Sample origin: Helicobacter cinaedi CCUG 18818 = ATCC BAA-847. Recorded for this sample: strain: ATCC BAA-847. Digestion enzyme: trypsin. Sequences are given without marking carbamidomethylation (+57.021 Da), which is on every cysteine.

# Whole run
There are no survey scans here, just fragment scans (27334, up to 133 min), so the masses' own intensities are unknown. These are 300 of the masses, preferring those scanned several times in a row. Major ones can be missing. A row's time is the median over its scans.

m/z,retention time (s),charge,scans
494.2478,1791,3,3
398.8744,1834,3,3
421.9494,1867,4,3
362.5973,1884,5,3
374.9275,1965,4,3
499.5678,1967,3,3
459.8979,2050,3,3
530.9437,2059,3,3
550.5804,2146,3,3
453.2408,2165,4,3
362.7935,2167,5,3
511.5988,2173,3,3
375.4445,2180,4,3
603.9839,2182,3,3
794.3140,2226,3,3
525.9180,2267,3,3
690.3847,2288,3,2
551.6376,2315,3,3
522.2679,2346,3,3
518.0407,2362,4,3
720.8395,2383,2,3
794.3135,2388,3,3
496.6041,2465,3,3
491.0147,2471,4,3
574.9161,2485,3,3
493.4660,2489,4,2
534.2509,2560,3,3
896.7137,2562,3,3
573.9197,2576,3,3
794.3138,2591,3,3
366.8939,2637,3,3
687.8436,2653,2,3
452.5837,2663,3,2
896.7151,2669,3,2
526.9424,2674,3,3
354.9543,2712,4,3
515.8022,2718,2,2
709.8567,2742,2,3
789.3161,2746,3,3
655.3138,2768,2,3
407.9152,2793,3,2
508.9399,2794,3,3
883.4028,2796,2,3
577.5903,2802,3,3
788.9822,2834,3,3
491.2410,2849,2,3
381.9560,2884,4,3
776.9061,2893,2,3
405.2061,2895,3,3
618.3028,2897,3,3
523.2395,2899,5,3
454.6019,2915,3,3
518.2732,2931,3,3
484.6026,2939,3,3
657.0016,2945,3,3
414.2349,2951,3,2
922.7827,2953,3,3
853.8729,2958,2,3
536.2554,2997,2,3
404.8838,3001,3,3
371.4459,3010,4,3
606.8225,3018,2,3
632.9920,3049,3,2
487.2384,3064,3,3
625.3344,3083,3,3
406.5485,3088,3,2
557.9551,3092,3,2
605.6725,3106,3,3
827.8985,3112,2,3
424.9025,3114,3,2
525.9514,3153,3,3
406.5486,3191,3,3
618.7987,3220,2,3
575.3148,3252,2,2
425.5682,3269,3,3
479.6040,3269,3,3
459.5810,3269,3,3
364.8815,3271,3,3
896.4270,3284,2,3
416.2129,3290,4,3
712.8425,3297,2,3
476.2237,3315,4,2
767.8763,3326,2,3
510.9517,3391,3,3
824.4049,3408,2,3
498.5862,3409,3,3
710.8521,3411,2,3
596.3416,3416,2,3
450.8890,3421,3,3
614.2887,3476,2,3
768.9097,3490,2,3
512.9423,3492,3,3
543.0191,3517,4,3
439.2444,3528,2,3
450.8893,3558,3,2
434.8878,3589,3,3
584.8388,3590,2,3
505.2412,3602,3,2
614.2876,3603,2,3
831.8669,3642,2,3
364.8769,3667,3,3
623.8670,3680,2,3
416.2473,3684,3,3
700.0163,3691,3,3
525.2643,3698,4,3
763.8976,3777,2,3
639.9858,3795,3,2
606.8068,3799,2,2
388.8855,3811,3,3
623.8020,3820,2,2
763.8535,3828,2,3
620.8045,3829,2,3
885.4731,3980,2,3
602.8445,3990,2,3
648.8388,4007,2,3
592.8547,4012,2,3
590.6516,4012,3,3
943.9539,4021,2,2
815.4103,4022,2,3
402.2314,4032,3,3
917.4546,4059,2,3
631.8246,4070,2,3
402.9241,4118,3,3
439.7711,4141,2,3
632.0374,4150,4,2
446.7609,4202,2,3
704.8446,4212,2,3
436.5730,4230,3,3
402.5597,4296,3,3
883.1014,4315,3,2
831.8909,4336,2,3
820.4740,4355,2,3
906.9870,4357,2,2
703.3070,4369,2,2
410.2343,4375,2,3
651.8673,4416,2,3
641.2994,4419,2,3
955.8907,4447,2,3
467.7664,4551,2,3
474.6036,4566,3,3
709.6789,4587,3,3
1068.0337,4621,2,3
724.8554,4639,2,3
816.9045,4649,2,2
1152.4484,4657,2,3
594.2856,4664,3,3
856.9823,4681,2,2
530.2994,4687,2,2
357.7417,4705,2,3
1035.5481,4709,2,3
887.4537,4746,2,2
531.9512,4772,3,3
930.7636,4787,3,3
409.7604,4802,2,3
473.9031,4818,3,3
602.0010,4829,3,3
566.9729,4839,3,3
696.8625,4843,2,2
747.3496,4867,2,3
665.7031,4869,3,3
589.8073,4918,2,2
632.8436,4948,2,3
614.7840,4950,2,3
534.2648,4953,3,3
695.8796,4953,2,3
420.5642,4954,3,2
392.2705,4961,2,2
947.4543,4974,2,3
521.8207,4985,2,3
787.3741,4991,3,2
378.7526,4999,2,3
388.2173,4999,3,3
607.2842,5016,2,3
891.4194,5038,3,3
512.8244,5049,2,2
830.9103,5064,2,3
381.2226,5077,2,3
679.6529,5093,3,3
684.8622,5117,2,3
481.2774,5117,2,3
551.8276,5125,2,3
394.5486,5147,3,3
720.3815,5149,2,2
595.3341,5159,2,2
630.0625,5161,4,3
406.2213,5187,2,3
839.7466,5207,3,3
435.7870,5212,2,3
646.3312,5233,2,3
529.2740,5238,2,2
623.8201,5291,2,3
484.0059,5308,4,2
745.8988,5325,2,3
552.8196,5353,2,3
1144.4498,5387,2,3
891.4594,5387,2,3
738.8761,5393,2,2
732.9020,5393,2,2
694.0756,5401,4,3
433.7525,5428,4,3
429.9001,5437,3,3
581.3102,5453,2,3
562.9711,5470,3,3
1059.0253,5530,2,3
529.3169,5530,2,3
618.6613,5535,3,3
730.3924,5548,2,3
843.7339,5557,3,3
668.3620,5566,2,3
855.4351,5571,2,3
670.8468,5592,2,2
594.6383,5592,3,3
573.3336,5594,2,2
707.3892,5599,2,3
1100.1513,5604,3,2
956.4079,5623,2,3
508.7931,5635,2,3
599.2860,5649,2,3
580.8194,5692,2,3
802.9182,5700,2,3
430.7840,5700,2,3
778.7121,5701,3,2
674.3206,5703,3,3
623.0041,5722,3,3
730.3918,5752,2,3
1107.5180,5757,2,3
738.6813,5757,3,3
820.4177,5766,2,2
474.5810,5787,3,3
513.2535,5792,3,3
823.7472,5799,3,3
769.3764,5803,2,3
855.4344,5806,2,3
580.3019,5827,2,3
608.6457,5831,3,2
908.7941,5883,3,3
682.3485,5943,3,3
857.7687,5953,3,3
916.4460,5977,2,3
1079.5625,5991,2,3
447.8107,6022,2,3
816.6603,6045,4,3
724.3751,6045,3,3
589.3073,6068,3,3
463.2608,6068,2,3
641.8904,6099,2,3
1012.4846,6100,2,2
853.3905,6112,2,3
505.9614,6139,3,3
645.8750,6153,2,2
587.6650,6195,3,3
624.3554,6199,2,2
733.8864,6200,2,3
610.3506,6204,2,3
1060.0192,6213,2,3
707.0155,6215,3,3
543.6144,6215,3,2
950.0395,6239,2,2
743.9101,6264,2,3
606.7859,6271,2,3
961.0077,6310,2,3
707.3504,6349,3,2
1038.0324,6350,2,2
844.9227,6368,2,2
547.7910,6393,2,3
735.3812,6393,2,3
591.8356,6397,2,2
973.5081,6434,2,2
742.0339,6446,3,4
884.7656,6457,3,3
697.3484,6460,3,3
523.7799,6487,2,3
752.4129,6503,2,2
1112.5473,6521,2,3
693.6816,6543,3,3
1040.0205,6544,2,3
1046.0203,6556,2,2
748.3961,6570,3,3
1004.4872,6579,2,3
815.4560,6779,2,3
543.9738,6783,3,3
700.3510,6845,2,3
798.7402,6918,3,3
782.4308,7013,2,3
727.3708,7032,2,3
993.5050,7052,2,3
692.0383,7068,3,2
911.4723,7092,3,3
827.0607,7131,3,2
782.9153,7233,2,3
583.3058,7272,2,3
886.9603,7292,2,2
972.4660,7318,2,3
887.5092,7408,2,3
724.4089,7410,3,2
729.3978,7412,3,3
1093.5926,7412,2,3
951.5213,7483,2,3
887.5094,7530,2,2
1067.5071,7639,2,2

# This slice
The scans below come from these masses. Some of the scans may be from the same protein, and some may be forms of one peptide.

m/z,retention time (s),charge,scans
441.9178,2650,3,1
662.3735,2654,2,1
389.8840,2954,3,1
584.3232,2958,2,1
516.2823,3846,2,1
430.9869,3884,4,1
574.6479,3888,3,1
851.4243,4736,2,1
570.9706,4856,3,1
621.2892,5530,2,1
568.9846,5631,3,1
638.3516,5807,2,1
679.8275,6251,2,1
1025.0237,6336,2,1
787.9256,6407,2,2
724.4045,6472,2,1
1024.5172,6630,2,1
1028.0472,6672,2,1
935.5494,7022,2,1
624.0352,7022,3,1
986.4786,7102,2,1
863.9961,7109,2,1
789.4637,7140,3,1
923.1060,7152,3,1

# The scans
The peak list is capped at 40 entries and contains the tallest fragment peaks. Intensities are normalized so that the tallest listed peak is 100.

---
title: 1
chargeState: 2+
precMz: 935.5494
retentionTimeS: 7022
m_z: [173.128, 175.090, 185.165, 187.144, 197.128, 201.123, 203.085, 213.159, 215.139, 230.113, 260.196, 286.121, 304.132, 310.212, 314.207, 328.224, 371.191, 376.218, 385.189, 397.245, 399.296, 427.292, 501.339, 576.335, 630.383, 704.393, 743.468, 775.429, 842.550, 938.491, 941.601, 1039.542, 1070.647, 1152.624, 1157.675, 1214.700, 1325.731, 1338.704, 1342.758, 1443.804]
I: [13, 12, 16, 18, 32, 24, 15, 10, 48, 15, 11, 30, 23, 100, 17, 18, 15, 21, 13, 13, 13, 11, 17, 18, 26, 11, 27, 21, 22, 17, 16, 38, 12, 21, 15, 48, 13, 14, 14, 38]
Suggested sequence: ITIVTQGSEVVIEQIIK
Conf.: firm
Fragment assignments:
173.128 → int(VT-28)
185.165 → int(IV-28)
187.144 → a2
197.128 → b2-18
201.123 → int(VT)
213.159 → int(IV)
215.139 → b2
230.113 → int(TQ)
260.196 → y2
310.212 → b3-18
314.207 → int(TIV)
328.224 → b3
371.191 → int(IEQ)
399.296 → a4
427.292 → b4
501.339 → y4
630.383 → y5
743.468 → y6
941.601 → y8
1070.647 → y9
1157.675 → y10
1214.700 → y11
1325.731 → y12-17
1342.758 → y12
1443.804 → y13
Likely co-fragmented peptide: AMTVEWITYAQSLTQK (2+), giving b2 203.085, b3 304.132, y3 376.218, y5 576.335, y6 704.393, y7 775.429, y8 938.491, y9 1039.542, y10 1152.624, y11 1338.704

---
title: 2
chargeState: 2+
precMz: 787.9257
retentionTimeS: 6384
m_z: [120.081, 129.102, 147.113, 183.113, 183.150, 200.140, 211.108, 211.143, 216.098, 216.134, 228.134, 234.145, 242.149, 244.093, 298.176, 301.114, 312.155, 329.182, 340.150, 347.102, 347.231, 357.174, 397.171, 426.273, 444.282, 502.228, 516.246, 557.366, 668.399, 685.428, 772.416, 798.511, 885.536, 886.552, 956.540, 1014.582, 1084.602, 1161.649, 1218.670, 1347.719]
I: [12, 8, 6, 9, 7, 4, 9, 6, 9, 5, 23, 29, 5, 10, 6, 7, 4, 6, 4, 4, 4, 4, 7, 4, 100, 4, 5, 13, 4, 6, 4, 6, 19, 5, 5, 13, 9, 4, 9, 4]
Suggested sequence: LNEGFESLQIPISK
Conf.: firm
Fragment assignments:
120.081 → imm F
129.102 → y1-18
147.113 → y1
183.150 → int(IP-28)
200.140 → a2
211.108 → b2-17
211.143 → int(IP)
216.098 → int(NE-28)
216.134 → y2-18
228.134 → b2
234.145 → y2
242.149 → int(LQ)
244.093 → int(NE)
298.176 → int(PIS)
301.114 → int(NEG)
329.182 → a3
340.150 → b3-17
347.231 → y3
357.174 → b3
397.171 → b4-17
426.273 → y4-18
444.282 → y4
557.366 → y5
668.399 → y6-17
685.428 → y6
798.511 → y7
885.536 → y8
1014.582 → y9
1161.649 → y10
1218.670 → y11
1347.719 → y12

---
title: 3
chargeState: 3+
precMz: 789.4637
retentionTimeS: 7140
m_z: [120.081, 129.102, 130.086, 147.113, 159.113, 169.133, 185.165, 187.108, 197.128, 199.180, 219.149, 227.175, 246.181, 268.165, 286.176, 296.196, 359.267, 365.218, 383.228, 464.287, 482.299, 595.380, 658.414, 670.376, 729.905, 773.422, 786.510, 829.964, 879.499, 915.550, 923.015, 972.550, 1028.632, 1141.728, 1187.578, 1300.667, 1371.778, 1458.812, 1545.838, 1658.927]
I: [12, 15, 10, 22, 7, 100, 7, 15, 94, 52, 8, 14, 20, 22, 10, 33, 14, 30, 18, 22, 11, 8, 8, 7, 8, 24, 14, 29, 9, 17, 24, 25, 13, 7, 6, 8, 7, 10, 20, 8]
Suggested sequence: LIPVVSVISSDDLLEKEAVLVK
Conf.: firm
Fragment assignments:
129.102 → y1-18
130.086 → y1-17
147.113 → y1
159.113 → int(VS-28)
169.133 → int(PV-28)
187.108 → int(VS)
197.128 → int(PV)
199.180 → a2
227.175 → b2
246.181 → y2
268.165 → int(VVS-18)
286.176 → int(VVS)
296.196 → int(PVV)
359.267 → y3
383.228 → int(PVVS)
482.299 → int(PVVSV)
595.380 → int(PVVSVI)
658.414 → y6
729.905 → y13^2
773.422 → y14^2
786.510 → y7
829.964 → y15^2
879.499 → y16^2
915.550 → y8
923.015 → y17^2
972.550 → y18^2
1028.632 → y9
1141.728 → y10
1371.778 → y12
1458.812 → y13
1545.838 → y14
1658.927 → y15

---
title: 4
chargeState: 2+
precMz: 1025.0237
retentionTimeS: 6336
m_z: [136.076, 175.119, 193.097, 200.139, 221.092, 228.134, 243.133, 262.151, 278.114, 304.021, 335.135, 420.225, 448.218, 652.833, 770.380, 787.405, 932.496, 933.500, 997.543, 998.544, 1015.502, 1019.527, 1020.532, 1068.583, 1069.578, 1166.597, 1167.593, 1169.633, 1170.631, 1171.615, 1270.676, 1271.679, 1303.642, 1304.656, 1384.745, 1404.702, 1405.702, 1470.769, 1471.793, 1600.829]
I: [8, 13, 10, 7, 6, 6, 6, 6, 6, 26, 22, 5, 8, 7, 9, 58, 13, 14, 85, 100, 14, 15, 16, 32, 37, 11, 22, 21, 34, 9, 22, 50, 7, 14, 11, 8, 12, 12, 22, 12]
Suggested sequence: GYNIESLTTAPIPNSNLSR at M+2
Conf.: good
Fragment assignments:
136.076 → imm Y
175.119 → y1
193.097 → a2
200.139 → int(NI-28)
221.092 → b2
228.134 → int(NI)
243.133 → int(IE)
262.151 → y2
278.114 → int(YN)
335.135 → b3
420.225 → a4
448.218 → b4
770.380 → y7-17
787.405 → y7
997.543 → y9
998.544 → y9 isotope
1068.583 → y10
1069.578 → y10 isotope
1169.633 → y11
1170.631 → y11 isotope
1270.676 → y12
1271.679 → y12 isotope

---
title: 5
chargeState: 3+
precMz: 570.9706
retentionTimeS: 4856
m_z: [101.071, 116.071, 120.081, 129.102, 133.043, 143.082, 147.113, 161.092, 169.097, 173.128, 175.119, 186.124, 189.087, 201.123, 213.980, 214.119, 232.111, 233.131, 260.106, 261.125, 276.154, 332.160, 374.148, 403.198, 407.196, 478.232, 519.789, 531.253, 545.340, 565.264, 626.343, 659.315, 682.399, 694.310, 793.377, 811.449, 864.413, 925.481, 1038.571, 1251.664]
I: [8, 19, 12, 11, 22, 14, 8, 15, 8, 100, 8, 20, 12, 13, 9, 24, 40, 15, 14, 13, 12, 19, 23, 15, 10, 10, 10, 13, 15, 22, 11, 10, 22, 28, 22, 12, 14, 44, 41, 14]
Suggested sequence: SICVNVINEHSVLAR
Conf.: firm
Fragment assignments:
133.043 → imm C(cam)
173.128 → a2
175.119 → y1
201.123 → b2
374.148 → int(CVN)
519.789 → y9^2
545.340 → y5
626.343 → y11^2
682.399 → y6
811.449 → y7
925.481 → y8
1038.571 → y9
Likely co-fragmented peptide: STPYAAQQAVESAMEK (3+), giving y1 147.113, b2 189.087, y2 276.154, y3 407.196, y4 478.232, y5 565.264, y6 694.310, y7 793.377, y8 864.413

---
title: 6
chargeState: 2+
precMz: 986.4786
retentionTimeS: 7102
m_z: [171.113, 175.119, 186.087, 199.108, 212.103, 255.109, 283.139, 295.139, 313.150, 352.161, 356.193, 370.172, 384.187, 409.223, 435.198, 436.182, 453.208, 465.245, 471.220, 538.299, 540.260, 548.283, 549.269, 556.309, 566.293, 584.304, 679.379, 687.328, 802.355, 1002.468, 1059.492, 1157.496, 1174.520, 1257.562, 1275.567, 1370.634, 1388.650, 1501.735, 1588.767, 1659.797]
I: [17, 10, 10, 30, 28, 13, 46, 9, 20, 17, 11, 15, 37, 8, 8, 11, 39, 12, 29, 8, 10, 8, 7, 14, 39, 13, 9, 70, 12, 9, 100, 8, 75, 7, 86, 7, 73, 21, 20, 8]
Suggested sequence: TPNASILTN(deam)GSIDFMFSR
Conf.: firm
Fragment assignments:
171.113 → a2
175.119 → y1
186.087 → int(NA)
199.108 → b2
212.103 → int(PN)
283.139 → int(PNA)
295.139 → b3-18
313.150 → b3
356.193 → a4
370.172 → int(PNAS)
384.187 → b4
409.223 → y3
453.208 → b5-18
471.220 → b5
540.260 → y4
556.309 → a6
566.293 → b6-18
584.304 → b6
679.379 → b7-18
687.328 → y5
802.355 → y6
1002.468 → y8
1059.492 → y9
1157.496 → y10-17
1174.520 → y10
1257.562 → y11-18
1275.567 → y11
1370.634 → y12-18
1388.650 → y12
1501.735 → y13
1588.767 → y14
1659.797 → y15

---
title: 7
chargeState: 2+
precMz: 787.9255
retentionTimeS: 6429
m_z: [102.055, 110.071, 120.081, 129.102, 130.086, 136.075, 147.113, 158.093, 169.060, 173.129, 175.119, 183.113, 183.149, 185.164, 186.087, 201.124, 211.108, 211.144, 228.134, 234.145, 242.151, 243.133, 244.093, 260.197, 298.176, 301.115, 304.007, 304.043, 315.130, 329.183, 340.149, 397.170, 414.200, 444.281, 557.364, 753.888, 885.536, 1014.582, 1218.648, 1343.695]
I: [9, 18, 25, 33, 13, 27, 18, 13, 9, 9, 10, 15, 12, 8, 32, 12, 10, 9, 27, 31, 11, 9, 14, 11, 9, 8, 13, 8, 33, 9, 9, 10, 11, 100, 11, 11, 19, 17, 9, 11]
The same precursor as scan 2. Shared peaks include that scan's b2, y1, y2, y4, y5, y8 and y9.
Suggested sequence: LNEGFESLQIPISK
Conf.: firm
Fragment assignments:
102.055 → imm E
120.081 → imm F
129.102 → y1-18
130.086 → y1-17
147.113 → y1
173.129 → int(SL-28)
183.113 → int(SL-18)
183.149 → int(IP-28)
201.124 → int(SL)
211.108 → b2-17
211.144 → int(IP)
228.134 → b2
234.145 → y2
242.151 → int(LQ)
244.093 → int(NE)
298.176 → int(PIS)
301.115 → int(NEG)
329.183 → a3
340.149 → b3-17
397.170 → b4-17
414.200 → b4
444.281 → y4
557.364 → y5
885.536 → y8
1014.582 → y9

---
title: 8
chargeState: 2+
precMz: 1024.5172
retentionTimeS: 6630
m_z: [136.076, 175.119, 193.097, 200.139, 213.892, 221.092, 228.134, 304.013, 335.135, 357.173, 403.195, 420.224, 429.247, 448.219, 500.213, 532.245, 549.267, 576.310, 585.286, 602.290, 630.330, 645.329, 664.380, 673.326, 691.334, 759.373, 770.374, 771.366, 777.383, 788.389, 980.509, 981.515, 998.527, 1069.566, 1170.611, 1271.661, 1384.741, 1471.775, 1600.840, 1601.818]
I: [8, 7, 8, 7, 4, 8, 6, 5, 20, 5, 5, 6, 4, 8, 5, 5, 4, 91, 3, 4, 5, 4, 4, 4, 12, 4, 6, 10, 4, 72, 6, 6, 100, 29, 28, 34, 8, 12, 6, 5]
Suggested sequence: GYNIESLTTAPIPN(deam)SNLSR
Conf.: good
Could also be: GYNIESLTTAPIPNSN(deam)LSR (speculative)
Fragment assignments for the leading candidate:
136.076 → imm Y
175.119 → y1
193.097 → a2
200.139 → int(NI-28)
221.092 → b2
228.134 → int(NI)
335.135 → b3
420.224 → a4
448.219 → b4
576.310 → y5
673.326 → y6-18
691.334 → y6
759.373 → b7-18
770.374 → y7-18
771.366 → y7-17
777.383 → b7
788.389 → y7
980.509 → y9-18
981.515 → y9-18 isotope
998.527 → y9
1069.566 → y10
1170.611 → y11
1271.661 → y12
1384.741 → y13
1471.775 → y14

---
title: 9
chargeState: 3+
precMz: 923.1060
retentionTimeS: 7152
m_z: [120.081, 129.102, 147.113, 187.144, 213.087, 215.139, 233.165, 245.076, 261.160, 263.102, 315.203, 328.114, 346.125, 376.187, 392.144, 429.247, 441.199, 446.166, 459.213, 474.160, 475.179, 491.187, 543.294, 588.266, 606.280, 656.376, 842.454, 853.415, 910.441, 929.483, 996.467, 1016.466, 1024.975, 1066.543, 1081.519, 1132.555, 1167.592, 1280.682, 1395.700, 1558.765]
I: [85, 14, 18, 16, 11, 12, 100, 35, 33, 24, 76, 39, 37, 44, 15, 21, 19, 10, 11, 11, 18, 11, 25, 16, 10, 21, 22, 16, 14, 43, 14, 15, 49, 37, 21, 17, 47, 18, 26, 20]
Suggested sequence: LFDETLGGDNFYDITHSWLNNPAK
Conf.: firm
Fragment assignments:
120.081 → imm F
129.102 → y1-18
147.113 → y1
187.144 → int(TL-28)
215.139 → int(TL)
233.165 → a2
245.076 → int(DE)
261.160 → b2
263.102 → int(FD)
315.203 → y3
328.114 → int(DET-18)
346.125 → int(DET)
376.187 → b3
392.144 → int(FDE)
429.247 → y4
588.266 → b5-18
606.280 → b5
656.376 → y6
842.454 → y7
853.415 → y14^2
910.441 → y15^2
929.483 → y8
996.467 → y17^2
1016.466 → y18-17^2
1024.975 → y18^2
1066.543 → y9
1081.519 → y19^2
1167.592 → y10
1280.682 → y11
1395.700 → y12
1558.765 → y13

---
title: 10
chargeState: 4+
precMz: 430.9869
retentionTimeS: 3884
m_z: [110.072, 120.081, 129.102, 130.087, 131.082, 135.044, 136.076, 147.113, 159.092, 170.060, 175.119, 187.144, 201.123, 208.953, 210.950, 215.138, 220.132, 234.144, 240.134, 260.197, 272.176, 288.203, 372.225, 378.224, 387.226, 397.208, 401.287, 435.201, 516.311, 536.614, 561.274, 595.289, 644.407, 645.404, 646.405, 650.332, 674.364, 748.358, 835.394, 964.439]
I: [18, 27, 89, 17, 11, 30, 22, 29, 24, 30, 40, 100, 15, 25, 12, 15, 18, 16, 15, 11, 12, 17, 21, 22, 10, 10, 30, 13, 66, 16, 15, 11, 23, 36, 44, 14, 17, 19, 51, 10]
Suggested sequence: LSALREYDEKDIIR
Conf.: firm
Fragment assignments:
136.076 → imm Y
175.119 → y1
201.123 → b2
288.203 → y2
378.224 → y6-18^2
387.226 → y6^2
401.287 → y3
516.311 → y4
536.614 → y13^3
644.407 → y5

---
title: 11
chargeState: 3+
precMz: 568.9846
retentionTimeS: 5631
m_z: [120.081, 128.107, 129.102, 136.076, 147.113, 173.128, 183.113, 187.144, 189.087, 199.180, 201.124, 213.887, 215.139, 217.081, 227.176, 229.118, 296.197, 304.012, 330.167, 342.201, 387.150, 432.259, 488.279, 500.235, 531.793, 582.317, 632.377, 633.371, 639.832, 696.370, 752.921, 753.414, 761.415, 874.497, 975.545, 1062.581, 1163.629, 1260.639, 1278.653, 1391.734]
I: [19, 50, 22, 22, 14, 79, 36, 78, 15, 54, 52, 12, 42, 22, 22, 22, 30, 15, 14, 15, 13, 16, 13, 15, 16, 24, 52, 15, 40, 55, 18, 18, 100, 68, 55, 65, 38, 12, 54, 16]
Suggested sequence: VTLLDTSTIESLREK
Conf.: firm
Fragment assignments:
129.102 → y1-18
147.113 → y1
173.128 → a2
183.113 → b2-18
187.144 → int(TL-28)
189.087 → int(TS)
199.180 → int(LL-28)
201.124 → b2
215.139 → int(TL)
217.081 → int(DT)
227.176 → int(LL)
229.118 → int(LD)
296.197 → b3-18
330.167 → int(LDT)
342.201 → int(LLD)
432.259 → y3
488.279 → y8^2
531.793 → y9^2
582.317 → y10^2
632.377 → y5
639.832 → y11^2
696.370 → y12^2
752.921 → y13^2
761.415 → y6
874.497 → y7
975.545 → y8
1062.581 → y9
1163.629 → y10
1260.639 → y11-18
1278.653 → y11
1391.734 → y12

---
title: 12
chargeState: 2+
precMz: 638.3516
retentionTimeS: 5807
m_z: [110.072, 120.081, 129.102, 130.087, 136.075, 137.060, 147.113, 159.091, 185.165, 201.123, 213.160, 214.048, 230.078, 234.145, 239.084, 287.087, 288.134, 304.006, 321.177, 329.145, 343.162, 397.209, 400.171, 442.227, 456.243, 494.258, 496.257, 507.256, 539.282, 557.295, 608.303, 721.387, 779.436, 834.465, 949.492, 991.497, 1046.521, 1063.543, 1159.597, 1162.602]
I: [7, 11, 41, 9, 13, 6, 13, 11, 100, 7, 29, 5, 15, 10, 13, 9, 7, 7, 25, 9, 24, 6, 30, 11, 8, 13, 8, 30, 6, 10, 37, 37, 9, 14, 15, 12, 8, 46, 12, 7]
Suggested sequence: IVNDILTWSSK
Conf.: firm
Fragment assignments:
129.102 → y1-18
130.087 → y1-17
147.113 → y1
159.091 → imm W
185.165 → a2
213.160 → b2
230.078 → int(ND)
234.145 → y2
288.134 → int(TW)
321.177 → y3
329.145 → int(VND)
343.162 → int(NDI)
442.227 → b4
456.243 → int(NDIL)
507.256 → y4
608.303 → y5
721.387 → y6
834.465 → y7
949.492 → y8
1046.521 → y9-17
1063.543 → y9
1162.602 → y10

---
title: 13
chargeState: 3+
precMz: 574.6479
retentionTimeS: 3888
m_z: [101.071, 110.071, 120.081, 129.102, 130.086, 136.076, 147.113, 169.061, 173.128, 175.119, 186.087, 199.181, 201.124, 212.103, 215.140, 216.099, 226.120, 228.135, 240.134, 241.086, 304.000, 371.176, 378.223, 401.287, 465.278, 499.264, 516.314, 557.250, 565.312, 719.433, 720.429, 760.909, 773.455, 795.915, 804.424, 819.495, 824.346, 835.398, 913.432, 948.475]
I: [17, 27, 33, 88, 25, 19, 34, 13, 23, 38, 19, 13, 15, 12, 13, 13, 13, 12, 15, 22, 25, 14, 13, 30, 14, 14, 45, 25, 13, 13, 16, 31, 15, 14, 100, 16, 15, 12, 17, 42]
Suggested sequence: LSALREYDEKDIIR at M+1
Conf.: good
Fragment assignments:
136.076 → imm Y
173.128 → a2
175.119 → y1
201.124 → b2
378.223 → y6-18^2
401.287 → y3
516.314 → y4
760.909 → y12^2
773.455 → y6
795.915 → y13-17^2
804.424 → y13^2
948.475 → b8

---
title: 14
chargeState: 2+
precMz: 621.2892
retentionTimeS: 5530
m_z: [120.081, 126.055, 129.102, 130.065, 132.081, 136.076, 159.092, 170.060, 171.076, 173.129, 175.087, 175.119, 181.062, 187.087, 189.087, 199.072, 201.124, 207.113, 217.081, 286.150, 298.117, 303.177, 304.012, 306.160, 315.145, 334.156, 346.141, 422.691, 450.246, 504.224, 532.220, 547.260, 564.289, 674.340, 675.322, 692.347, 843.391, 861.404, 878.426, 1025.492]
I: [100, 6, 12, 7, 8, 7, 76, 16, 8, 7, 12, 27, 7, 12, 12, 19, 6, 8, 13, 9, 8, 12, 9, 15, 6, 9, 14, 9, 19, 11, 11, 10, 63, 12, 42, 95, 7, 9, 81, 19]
Suggested sequence: ESFWQNFQR
Conf.: firm
Fragment assignments:
120.081 → imm F
159.092 → imm W
175.119 → y1
189.087 → a2
199.072 → b2-18
217.081 → b2
286.150 → y2-17
303.177 → y2
306.160 → int(FW-28)
315.145 → int(WQ)
334.156 → int(FW)
346.141 → b3-18
450.246 → y3
532.220 → b4-18
547.260 → y4-17
564.289 → y4
675.322 → y5-17
692.347 → y5
861.404 → y6-17
878.426 → y6
1025.492 → y7

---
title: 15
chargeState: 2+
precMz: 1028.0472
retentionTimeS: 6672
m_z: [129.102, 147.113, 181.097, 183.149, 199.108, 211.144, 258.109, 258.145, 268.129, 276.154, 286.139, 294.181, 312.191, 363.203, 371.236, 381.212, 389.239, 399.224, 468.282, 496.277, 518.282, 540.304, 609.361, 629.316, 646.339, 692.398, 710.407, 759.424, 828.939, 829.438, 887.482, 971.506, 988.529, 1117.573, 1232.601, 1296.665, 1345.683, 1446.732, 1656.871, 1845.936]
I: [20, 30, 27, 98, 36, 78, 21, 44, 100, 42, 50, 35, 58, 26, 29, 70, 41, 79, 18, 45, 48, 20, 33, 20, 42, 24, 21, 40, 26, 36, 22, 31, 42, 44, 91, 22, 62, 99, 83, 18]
Suggested sequence: IPTSPITLDETQLQEIEK
Conf.: firm
Fragment assignments:
129.102 → y1-18
147.113 → y1
181.097 → int(PT-18)
183.149 → a2
199.108 → int(PT)
211.144 → b2
258.109 → int(QE)
258.145 → y2-18
268.129 → int(PTS-18)
276.154 → y2
286.139 → int(PTS)
294.181 → b3-18
312.191 → b3
381.212 → b4-18
389.239 → y3
399.224 → b4
468.282 → a5
496.277 → b5
518.282 → y4
540.304 → int(PITLD)
609.361 → b6
629.316 → y5-17
646.339 → y5
692.398 → b7-18
710.407 → b7
759.424 → y6
828.939 → y14^2
829.438 → y14^2 isotope
887.482 → y7
971.506 → y17^2
988.529 → y8
1117.573 → y9
1232.601 → y10
1296.665 → b12
1345.683 → y11
1446.732 → y12
1656.871 → y14

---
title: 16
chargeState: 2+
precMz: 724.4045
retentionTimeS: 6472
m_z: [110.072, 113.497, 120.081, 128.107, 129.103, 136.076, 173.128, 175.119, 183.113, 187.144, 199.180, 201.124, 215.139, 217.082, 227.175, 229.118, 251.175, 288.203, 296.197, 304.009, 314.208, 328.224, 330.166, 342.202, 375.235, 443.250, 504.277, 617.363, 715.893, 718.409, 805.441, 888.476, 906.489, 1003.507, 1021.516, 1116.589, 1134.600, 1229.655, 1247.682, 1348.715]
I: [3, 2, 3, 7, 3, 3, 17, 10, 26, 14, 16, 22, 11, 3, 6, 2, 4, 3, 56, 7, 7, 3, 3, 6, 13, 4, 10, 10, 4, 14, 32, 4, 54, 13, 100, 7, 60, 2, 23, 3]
Against scan 11, the neutral mass is about 257.14 Da lighter. Recurring here: that scan's b2. Moved by the same mass: scan 11's y3 to 175.119 (y1 here), y5 to 375.235 (y3 here), y6 to 504.277 (y4 here), y7 to 617.363 (y5 here), y8 to 718.409 (y6 here).
Suggested sequence: VTLLDTSTIESLR
Conf.: firm
Fragment assignments:
173.128 → a2
175.119 → y1
183.113 → b2-18
187.144 → int(TL-28)
199.180 → int(LL-28)
201.124 → b2
215.139 → int(TL)
217.082 → int(DT)
227.175 → int(LL)
229.118 → int(LD)
288.203 → y2
296.197 → b3-18
314.208 → b3
328.224 → int(TLL)
330.166 → int(LDT)
342.202 → int(LLD)
375.235 → y3
443.250 → int(TLLD)
504.277 → y4
617.363 → y5
715.893 → precursor-17^2
718.409 → y6
805.441 → y7
888.476 → y8-18
906.489 → y8
1003.507 → y9-18
1021.516 → y9
1116.589 → y10-18
1134.600 → y10
1247.682 → y11

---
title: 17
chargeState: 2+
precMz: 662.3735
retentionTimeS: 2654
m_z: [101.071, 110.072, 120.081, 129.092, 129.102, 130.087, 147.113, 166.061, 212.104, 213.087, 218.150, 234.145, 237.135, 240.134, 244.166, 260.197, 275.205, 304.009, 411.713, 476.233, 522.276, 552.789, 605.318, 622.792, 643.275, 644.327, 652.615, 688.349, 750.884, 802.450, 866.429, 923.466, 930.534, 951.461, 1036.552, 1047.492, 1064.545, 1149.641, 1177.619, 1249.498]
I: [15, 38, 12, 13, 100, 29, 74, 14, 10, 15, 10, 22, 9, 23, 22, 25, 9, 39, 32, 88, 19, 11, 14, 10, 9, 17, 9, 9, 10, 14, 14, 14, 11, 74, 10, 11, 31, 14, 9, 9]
Suggested sequence: RIHDSVNEIIK
Conf.: firm
Fragment assignments:
110.072 → imm H
129.102 → y1-18
130.087 → y1-17
147.113 → y1
260.197 → y2
411.713 → b7^2
476.233 → b8^2
522.276 → b4
923.466 → a8
951.461 → b8
1036.552 → a9
1064.545 → b9
1149.641 → a10
1177.619 → b10

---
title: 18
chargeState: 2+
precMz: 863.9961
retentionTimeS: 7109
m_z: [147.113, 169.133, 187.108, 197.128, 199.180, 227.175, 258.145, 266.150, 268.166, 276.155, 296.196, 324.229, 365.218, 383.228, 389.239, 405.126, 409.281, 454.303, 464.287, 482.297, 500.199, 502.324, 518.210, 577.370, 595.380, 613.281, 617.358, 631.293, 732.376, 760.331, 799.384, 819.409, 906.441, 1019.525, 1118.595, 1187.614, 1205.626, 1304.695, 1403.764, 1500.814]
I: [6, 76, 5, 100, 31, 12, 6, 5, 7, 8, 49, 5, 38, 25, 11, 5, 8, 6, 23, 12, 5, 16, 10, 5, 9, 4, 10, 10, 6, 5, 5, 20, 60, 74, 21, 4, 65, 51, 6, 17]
Against scan 3, this peptide measures about 639.39 Da lighter. Shared peaks include scan 3's b2 and y1. Moved by the same mass: scan 3's y8 to 276.155 (y2 here), y9 to 389.239 (y3 here), y10 to 502.324 (y4 here), y12 to 732.376 (y6 here), y13 to 819.409 (y7 here).
Suggested sequence: LIPVVSVISSDDLLEK
Conf.: firm
Fragment assignments:
147.113 → y1
169.133 → int(PV-28)
187.108 → int(VS)
197.128 → int(PV)
199.180 → a2
227.175 → b2
258.145 → y2-18
276.155 → y2
296.196 → int(PVV)
324.229 → b3
383.228 → int(PVVS)
389.239 → y3
405.126 → int(SSDD)
409.281 → int(IPVV)
482.297 → int(PVVSV)
502.324 → y4
595.380 → int(PVVSVI)
732.376 → y6
819.409 → y7
906.441 → y8
1019.525 → y9
1118.595 → y10
1187.614 → y11-18
1205.626 → y11
1304.695 → y12
1403.764 → y13
1500.814 → y14

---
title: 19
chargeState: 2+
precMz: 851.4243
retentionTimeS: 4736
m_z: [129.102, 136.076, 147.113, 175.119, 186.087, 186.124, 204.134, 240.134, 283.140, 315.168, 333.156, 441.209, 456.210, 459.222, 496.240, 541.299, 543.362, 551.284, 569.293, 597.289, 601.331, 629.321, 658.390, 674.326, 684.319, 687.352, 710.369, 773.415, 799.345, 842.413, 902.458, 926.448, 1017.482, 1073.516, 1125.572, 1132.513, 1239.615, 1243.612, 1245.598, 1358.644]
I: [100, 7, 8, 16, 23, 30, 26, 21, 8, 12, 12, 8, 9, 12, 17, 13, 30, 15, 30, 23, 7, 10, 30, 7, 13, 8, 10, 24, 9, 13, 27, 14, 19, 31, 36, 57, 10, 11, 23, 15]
Suggested sequence: ASGKDGIFSEITYEGK
Conf.: firm
Fragment assignments:
129.102 → y1-18
136.076 → imm Y
147.113 → y1
186.124 → y2-18
204.134 → y2
315.168 → y3-18
441.209 → b5-18
459.222 → b5
496.240 → y4
597.289 → y5
601.331 → a7
629.321 → b7
710.369 → y6
842.413 → precursor-18^2
926.448 → y8
1073.516 → y9
1243.612 → y11
1358.644 → y12

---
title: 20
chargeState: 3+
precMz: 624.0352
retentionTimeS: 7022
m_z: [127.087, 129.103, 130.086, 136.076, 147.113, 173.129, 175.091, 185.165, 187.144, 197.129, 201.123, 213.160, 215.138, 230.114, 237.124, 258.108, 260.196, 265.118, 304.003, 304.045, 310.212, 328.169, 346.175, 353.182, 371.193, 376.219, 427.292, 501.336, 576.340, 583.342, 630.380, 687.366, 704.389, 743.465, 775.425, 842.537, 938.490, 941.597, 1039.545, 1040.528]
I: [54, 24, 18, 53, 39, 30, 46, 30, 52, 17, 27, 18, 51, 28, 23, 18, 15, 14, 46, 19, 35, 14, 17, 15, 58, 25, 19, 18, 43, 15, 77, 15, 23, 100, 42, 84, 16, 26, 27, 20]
The same neutral mass as scan 1, at another charge and at about the same time. Recurring here: scan 1's b2, b4, y2, y4, y5, y6 and y8.
Suggested sequence: ITIVTQGSEVVIEQIIK
Conf.: firm
Fragment assignments:
129.103 → y1-18
130.086 → y1-17
147.113 → y1
173.129 → int(VT-28)
185.165 → int(IV-28)
187.144 → y3^2
197.129 → b2-18
201.123 → int(VT)
213.160 → int(IV)
215.138 → b2
230.114 → int(TQ)
258.108 → int(EQ)
260.196 → y2
310.212 → b3-18
353.182 → int(IEQ-18)
371.193 → int(IEQ)
427.292 → b4
501.336 → y4
630.380 → y5
743.465 → y6
842.537 → y7
941.597 → y8
Likely co-fragmented peptide: AMTVEWITYAQSLTQK (3+), giving y3 376.219, y6 704.389, y7 775.425, y8 938.490, y9 1039.545

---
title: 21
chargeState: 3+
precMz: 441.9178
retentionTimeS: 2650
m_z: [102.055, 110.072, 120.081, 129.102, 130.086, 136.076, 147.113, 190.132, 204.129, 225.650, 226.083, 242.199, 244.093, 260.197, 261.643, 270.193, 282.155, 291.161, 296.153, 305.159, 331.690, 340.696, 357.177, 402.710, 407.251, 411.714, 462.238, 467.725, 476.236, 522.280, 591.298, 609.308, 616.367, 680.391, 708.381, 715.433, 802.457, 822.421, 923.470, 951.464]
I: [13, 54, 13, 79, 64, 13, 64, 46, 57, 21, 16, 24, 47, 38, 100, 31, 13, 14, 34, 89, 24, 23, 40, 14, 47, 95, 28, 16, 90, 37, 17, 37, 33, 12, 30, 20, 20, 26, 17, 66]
The same neutral mass as scan 17, at another charge and at about the same time. Shared peaks include scan 17's b4, b7^2, b8, b8^2, y1 and y2.
Suggested sequence: RIHDSVNEIIK
Conf.: firm
Fragment assignments:
102.055 → imm E
110.072 → imm H
129.102 → y1-18
130.086 → y1-17
147.113 → y1
204.129 → b3^2
226.083 → int(NE-18)
242.199 → a2
244.093 → int(NE)
260.197 → y2
261.643 → b4^2
270.193 → b2
296.153 → b5-18^2
305.159 → b5^2
357.177 → int(NEI)
402.710 → b7-18^2
407.251 → b3
411.714 → b7^2
467.725 → b8-17^2
476.236 → b8^2
522.280 → b4
591.298 → b5-18
609.308 → b5
616.367 → y5
708.381 → b6
715.433 → y6
822.421 → b7
923.470 → a8
951.464 → b8

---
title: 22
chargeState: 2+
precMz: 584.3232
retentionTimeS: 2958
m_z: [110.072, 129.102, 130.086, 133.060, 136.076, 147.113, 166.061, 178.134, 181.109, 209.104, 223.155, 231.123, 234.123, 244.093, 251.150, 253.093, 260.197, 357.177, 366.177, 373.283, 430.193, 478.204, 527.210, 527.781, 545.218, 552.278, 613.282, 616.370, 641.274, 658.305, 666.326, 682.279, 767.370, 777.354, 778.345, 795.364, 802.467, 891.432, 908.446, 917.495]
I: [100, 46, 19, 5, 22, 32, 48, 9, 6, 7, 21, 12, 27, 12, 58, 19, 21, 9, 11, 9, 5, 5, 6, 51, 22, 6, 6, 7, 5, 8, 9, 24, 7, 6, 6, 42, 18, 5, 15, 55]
Compared with scan 21, this peptide measures about 156.10 Da lighter. The peaks in common include that scan's y1, y2 and y5. Shifted by that mass: that scan's b3 to 251.150 (b2 here), b4 to 366.177 (b3 here), b6 to 552.278 (b5 here), b7 to 666.326 (b6 here), b8 to 795.364 (b7 here).
Suggested sequence: IHDSVNEIIK
Conf.: firm
Fragment assignments:
110.072 → imm H
129.102 → y1-18
130.086 → y1-17
147.113 → y1
223.155 → a2
244.093 → int(NE)
251.150 → b2
253.093 → int(HD)
260.197 → y2
357.177 → int(NEI)
366.177 → b3
373.283 → y3
430.193 → int(SVNE)
527.781 → y9^2
552.278 → b5
616.370 → y5
666.326 → b6
767.370 → a7
777.354 → b7-18
778.345 → b7-17
795.364 → b7
802.467 → y7
908.446 → b8
917.495 → y8

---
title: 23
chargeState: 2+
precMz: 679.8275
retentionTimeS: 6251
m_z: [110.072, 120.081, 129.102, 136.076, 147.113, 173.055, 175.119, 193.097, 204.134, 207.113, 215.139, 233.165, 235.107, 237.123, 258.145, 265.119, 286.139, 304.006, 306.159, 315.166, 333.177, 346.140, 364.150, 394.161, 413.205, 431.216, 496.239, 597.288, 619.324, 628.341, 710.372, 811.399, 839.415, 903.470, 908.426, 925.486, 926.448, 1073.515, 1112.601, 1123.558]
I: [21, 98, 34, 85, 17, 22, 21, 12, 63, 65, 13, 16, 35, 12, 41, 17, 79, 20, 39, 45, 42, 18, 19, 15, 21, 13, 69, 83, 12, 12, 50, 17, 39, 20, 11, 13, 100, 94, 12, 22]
Relative to scan 19, this peptide measures about 343.19 Da lighter. Recurring here: that scan's y1, y2, y4, y5, y6, y8 and y9.
Suggested sequence: DGIFSEITYEGK
Conf.: firm
Fragment assignments:
120.081 → imm F
129.102 → y1-18
136.076 → imm Y
147.113 → y1
173.055 → b2
204.134 → y2
207.113 → int(FS-28)
215.139 → int(IT)
235.107 → int(FS)
237.123 → int(TY-28)
258.145 → a3
265.119 → int(TY)
286.139 → b3
315.166 → y3-18
333.177 → y3
346.140 → int(FSE-18)
364.150 → int(FSE)
394.161 → int(TYE)
431.216 → int(SEIT)
496.239 → y4
597.288 → y5
710.372 → y6
839.415 → y7
926.448 → y8
1073.515 → y9

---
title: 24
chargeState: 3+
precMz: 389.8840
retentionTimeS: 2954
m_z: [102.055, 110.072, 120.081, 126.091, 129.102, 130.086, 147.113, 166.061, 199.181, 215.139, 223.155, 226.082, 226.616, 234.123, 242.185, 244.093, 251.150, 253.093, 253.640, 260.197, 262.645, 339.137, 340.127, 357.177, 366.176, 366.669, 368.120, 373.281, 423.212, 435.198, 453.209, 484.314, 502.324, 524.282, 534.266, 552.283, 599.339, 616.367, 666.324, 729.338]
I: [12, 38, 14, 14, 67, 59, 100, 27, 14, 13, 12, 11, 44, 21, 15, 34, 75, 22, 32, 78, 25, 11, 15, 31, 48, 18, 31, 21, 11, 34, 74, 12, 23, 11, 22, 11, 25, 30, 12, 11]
Same neutral mass as scan 22, in a different charge state and at about the same time. Recurring here: scan 22's b2, b3, b5, b6, y1, y2, y3 and y5.
Suggested sequence: IHDSVNEIIK
Conf.: firm
Fragment assignments:
102.055 → imm E
110.072 → imm H
129.102 → y1-18
130.086 → y1-17
147.113 → y1
223.155 → a2
226.082 → int(NE-18)
242.185 → y2-18
244.093 → int(NE)
251.150 → b2
253.093 → int(HD)
260.197 → y2
340.127 → int(HDS)
357.177 → int(NEI)
366.176 → b3
373.281 → y3
435.198 → b4-18
453.209 → b4
484.314 → y4-18
502.324 → y4
524.282 → a5
534.266 → b5-18
552.283 → b5
599.339 → y5-17
616.367 → y5
666.324 → b6

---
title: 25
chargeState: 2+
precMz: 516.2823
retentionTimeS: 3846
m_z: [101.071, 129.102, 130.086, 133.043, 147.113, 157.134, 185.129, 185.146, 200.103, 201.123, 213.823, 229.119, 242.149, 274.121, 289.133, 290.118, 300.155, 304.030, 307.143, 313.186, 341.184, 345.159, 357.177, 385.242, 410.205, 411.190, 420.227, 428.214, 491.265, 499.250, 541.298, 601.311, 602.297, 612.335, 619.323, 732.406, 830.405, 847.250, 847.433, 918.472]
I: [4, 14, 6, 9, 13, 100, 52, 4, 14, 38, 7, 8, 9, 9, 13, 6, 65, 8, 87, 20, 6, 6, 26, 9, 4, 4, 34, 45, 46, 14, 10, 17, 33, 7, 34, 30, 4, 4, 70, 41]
Suggested sequence: LADIQALCK
Conf.: firm
Fragment assignments:
101.071 → imm Q
129.102 → y1-18
130.086 → y1-17
133.043 → imm C(cam)
147.113 → y1
157.134 → a2
185.129 → b2
200.103 → int(QA)
201.123 → int(DI-28)
229.119 → int(DI)
242.149 → int(IQ)
274.121 → int(LC)
289.133 → y2-18
290.118 → y2-17
300.155 → b3
307.143 → y2
313.186 → int(IQA)
345.159 → int(ALC)
357.177 → int(DIQ)
420.227 → y3
428.214 → int(ADIQ)
491.265 → y4
541.298 → b5
602.297 → y5-17
612.335 → b6
619.323 → y5
732.406 → y6
830.405 → y7-17
847.433 → y7
918.472 → y8

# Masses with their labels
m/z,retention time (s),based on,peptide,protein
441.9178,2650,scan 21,RIHDSVNEIIK,Type IV / VI secretion system protein (A0AAI8QHB0)
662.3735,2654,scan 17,RIHDSVNEIIK,Type IV / VI secretion system protein (A0AAI8QHB0)
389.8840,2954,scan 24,IHDSVNEIIK,Type IV / VI secretion system protein (A0AAI8QHB0)
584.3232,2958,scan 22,IHDSVNEIIK,Type IV / VI secretion system protein (A0AAI8QHB0)
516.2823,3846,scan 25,LADIQALCK,ilvH
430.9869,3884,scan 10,LSALREYDEKDIIR,Type IV / VI secretion system protein (A0AAI8QHB0)
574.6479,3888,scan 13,LSALREYDEKDIIR at M+1,Type IV / VI secretion system protein (A0AAI8QHB0)
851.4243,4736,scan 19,ASGKDGIFSEITYEGK,yebC
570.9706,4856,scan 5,SICVNVINEHSVLAR,ilvH
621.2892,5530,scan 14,ESFWQNFQR,Type IV / VI secretion system protein (A0AAI8QHB0)
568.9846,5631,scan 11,VTLLDTSTIESLREK,Type IV / VI secretion system protein (A0AAI8QHB0)
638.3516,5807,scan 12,IVNDILTWSSK,Type IV / VI secretion system protein (A0AAI8QHB0)
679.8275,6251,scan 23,DGIFSEITYEGK,yebC
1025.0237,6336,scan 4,GYNIESLTTAPIPNSNLSR at M+2,ilvH
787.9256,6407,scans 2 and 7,LNEGFESLQIPISK,yebC
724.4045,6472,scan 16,VTLLDTSTIESLR,Type IV / VI secretion system protein (A0AAI8QHB0)
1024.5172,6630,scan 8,GYNIESLTTAPIPN(deam)SNLSR (site uncertain),ilvH
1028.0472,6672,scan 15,IPTSPITLDETQLQEIEK,yebC
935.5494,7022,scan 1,ITIVTQGSEVVIEQIIK,ilvH
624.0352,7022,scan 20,ITIVTQGSEVVIEQIIK,ilvH
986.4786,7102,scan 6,TPNASILTN(deam)GSIDFMFSR,yebC
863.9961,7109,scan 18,LIPVVSVISSDDLLEK,ilvH
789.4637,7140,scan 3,LIPVVSVISSDDLLEKEAVLVK,ilvH
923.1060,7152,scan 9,LFDETLGGDNFYDITHSWLNNPAK,Type IV / VI secretion system protein (A0AAI8QHB0)

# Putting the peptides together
- Scans 1, 3, 4, 5, 8, 18, 20 and 25: 6 peptides of Acetolactate synthase small subunit (ilvH, A0AAI8MPU8). These scans cover residues 9-23, 32-67, 72-93 and 100-108 of its 158 residues.
- Scans 2, 6, 7, 15, 19 and 23: 5 peptides of Probable transcriptional regulatory protein HCBAA847_1259 (yebC, A0AAI8MJ72). These scans cover residues 71-86, 116-133, 185-198 and 204-221 of its 240 residues.
- Scans 9, 10, 11, 12, 13, 14, 16, 17, 21, 22 and 24: 8 peptides of Type IV / VI secretion system protein (HCBAA847_1602, A0AAI8QHB0). These scans cover residues 45-84, 117-140, 203-211 and 243-253 of its 255 residues.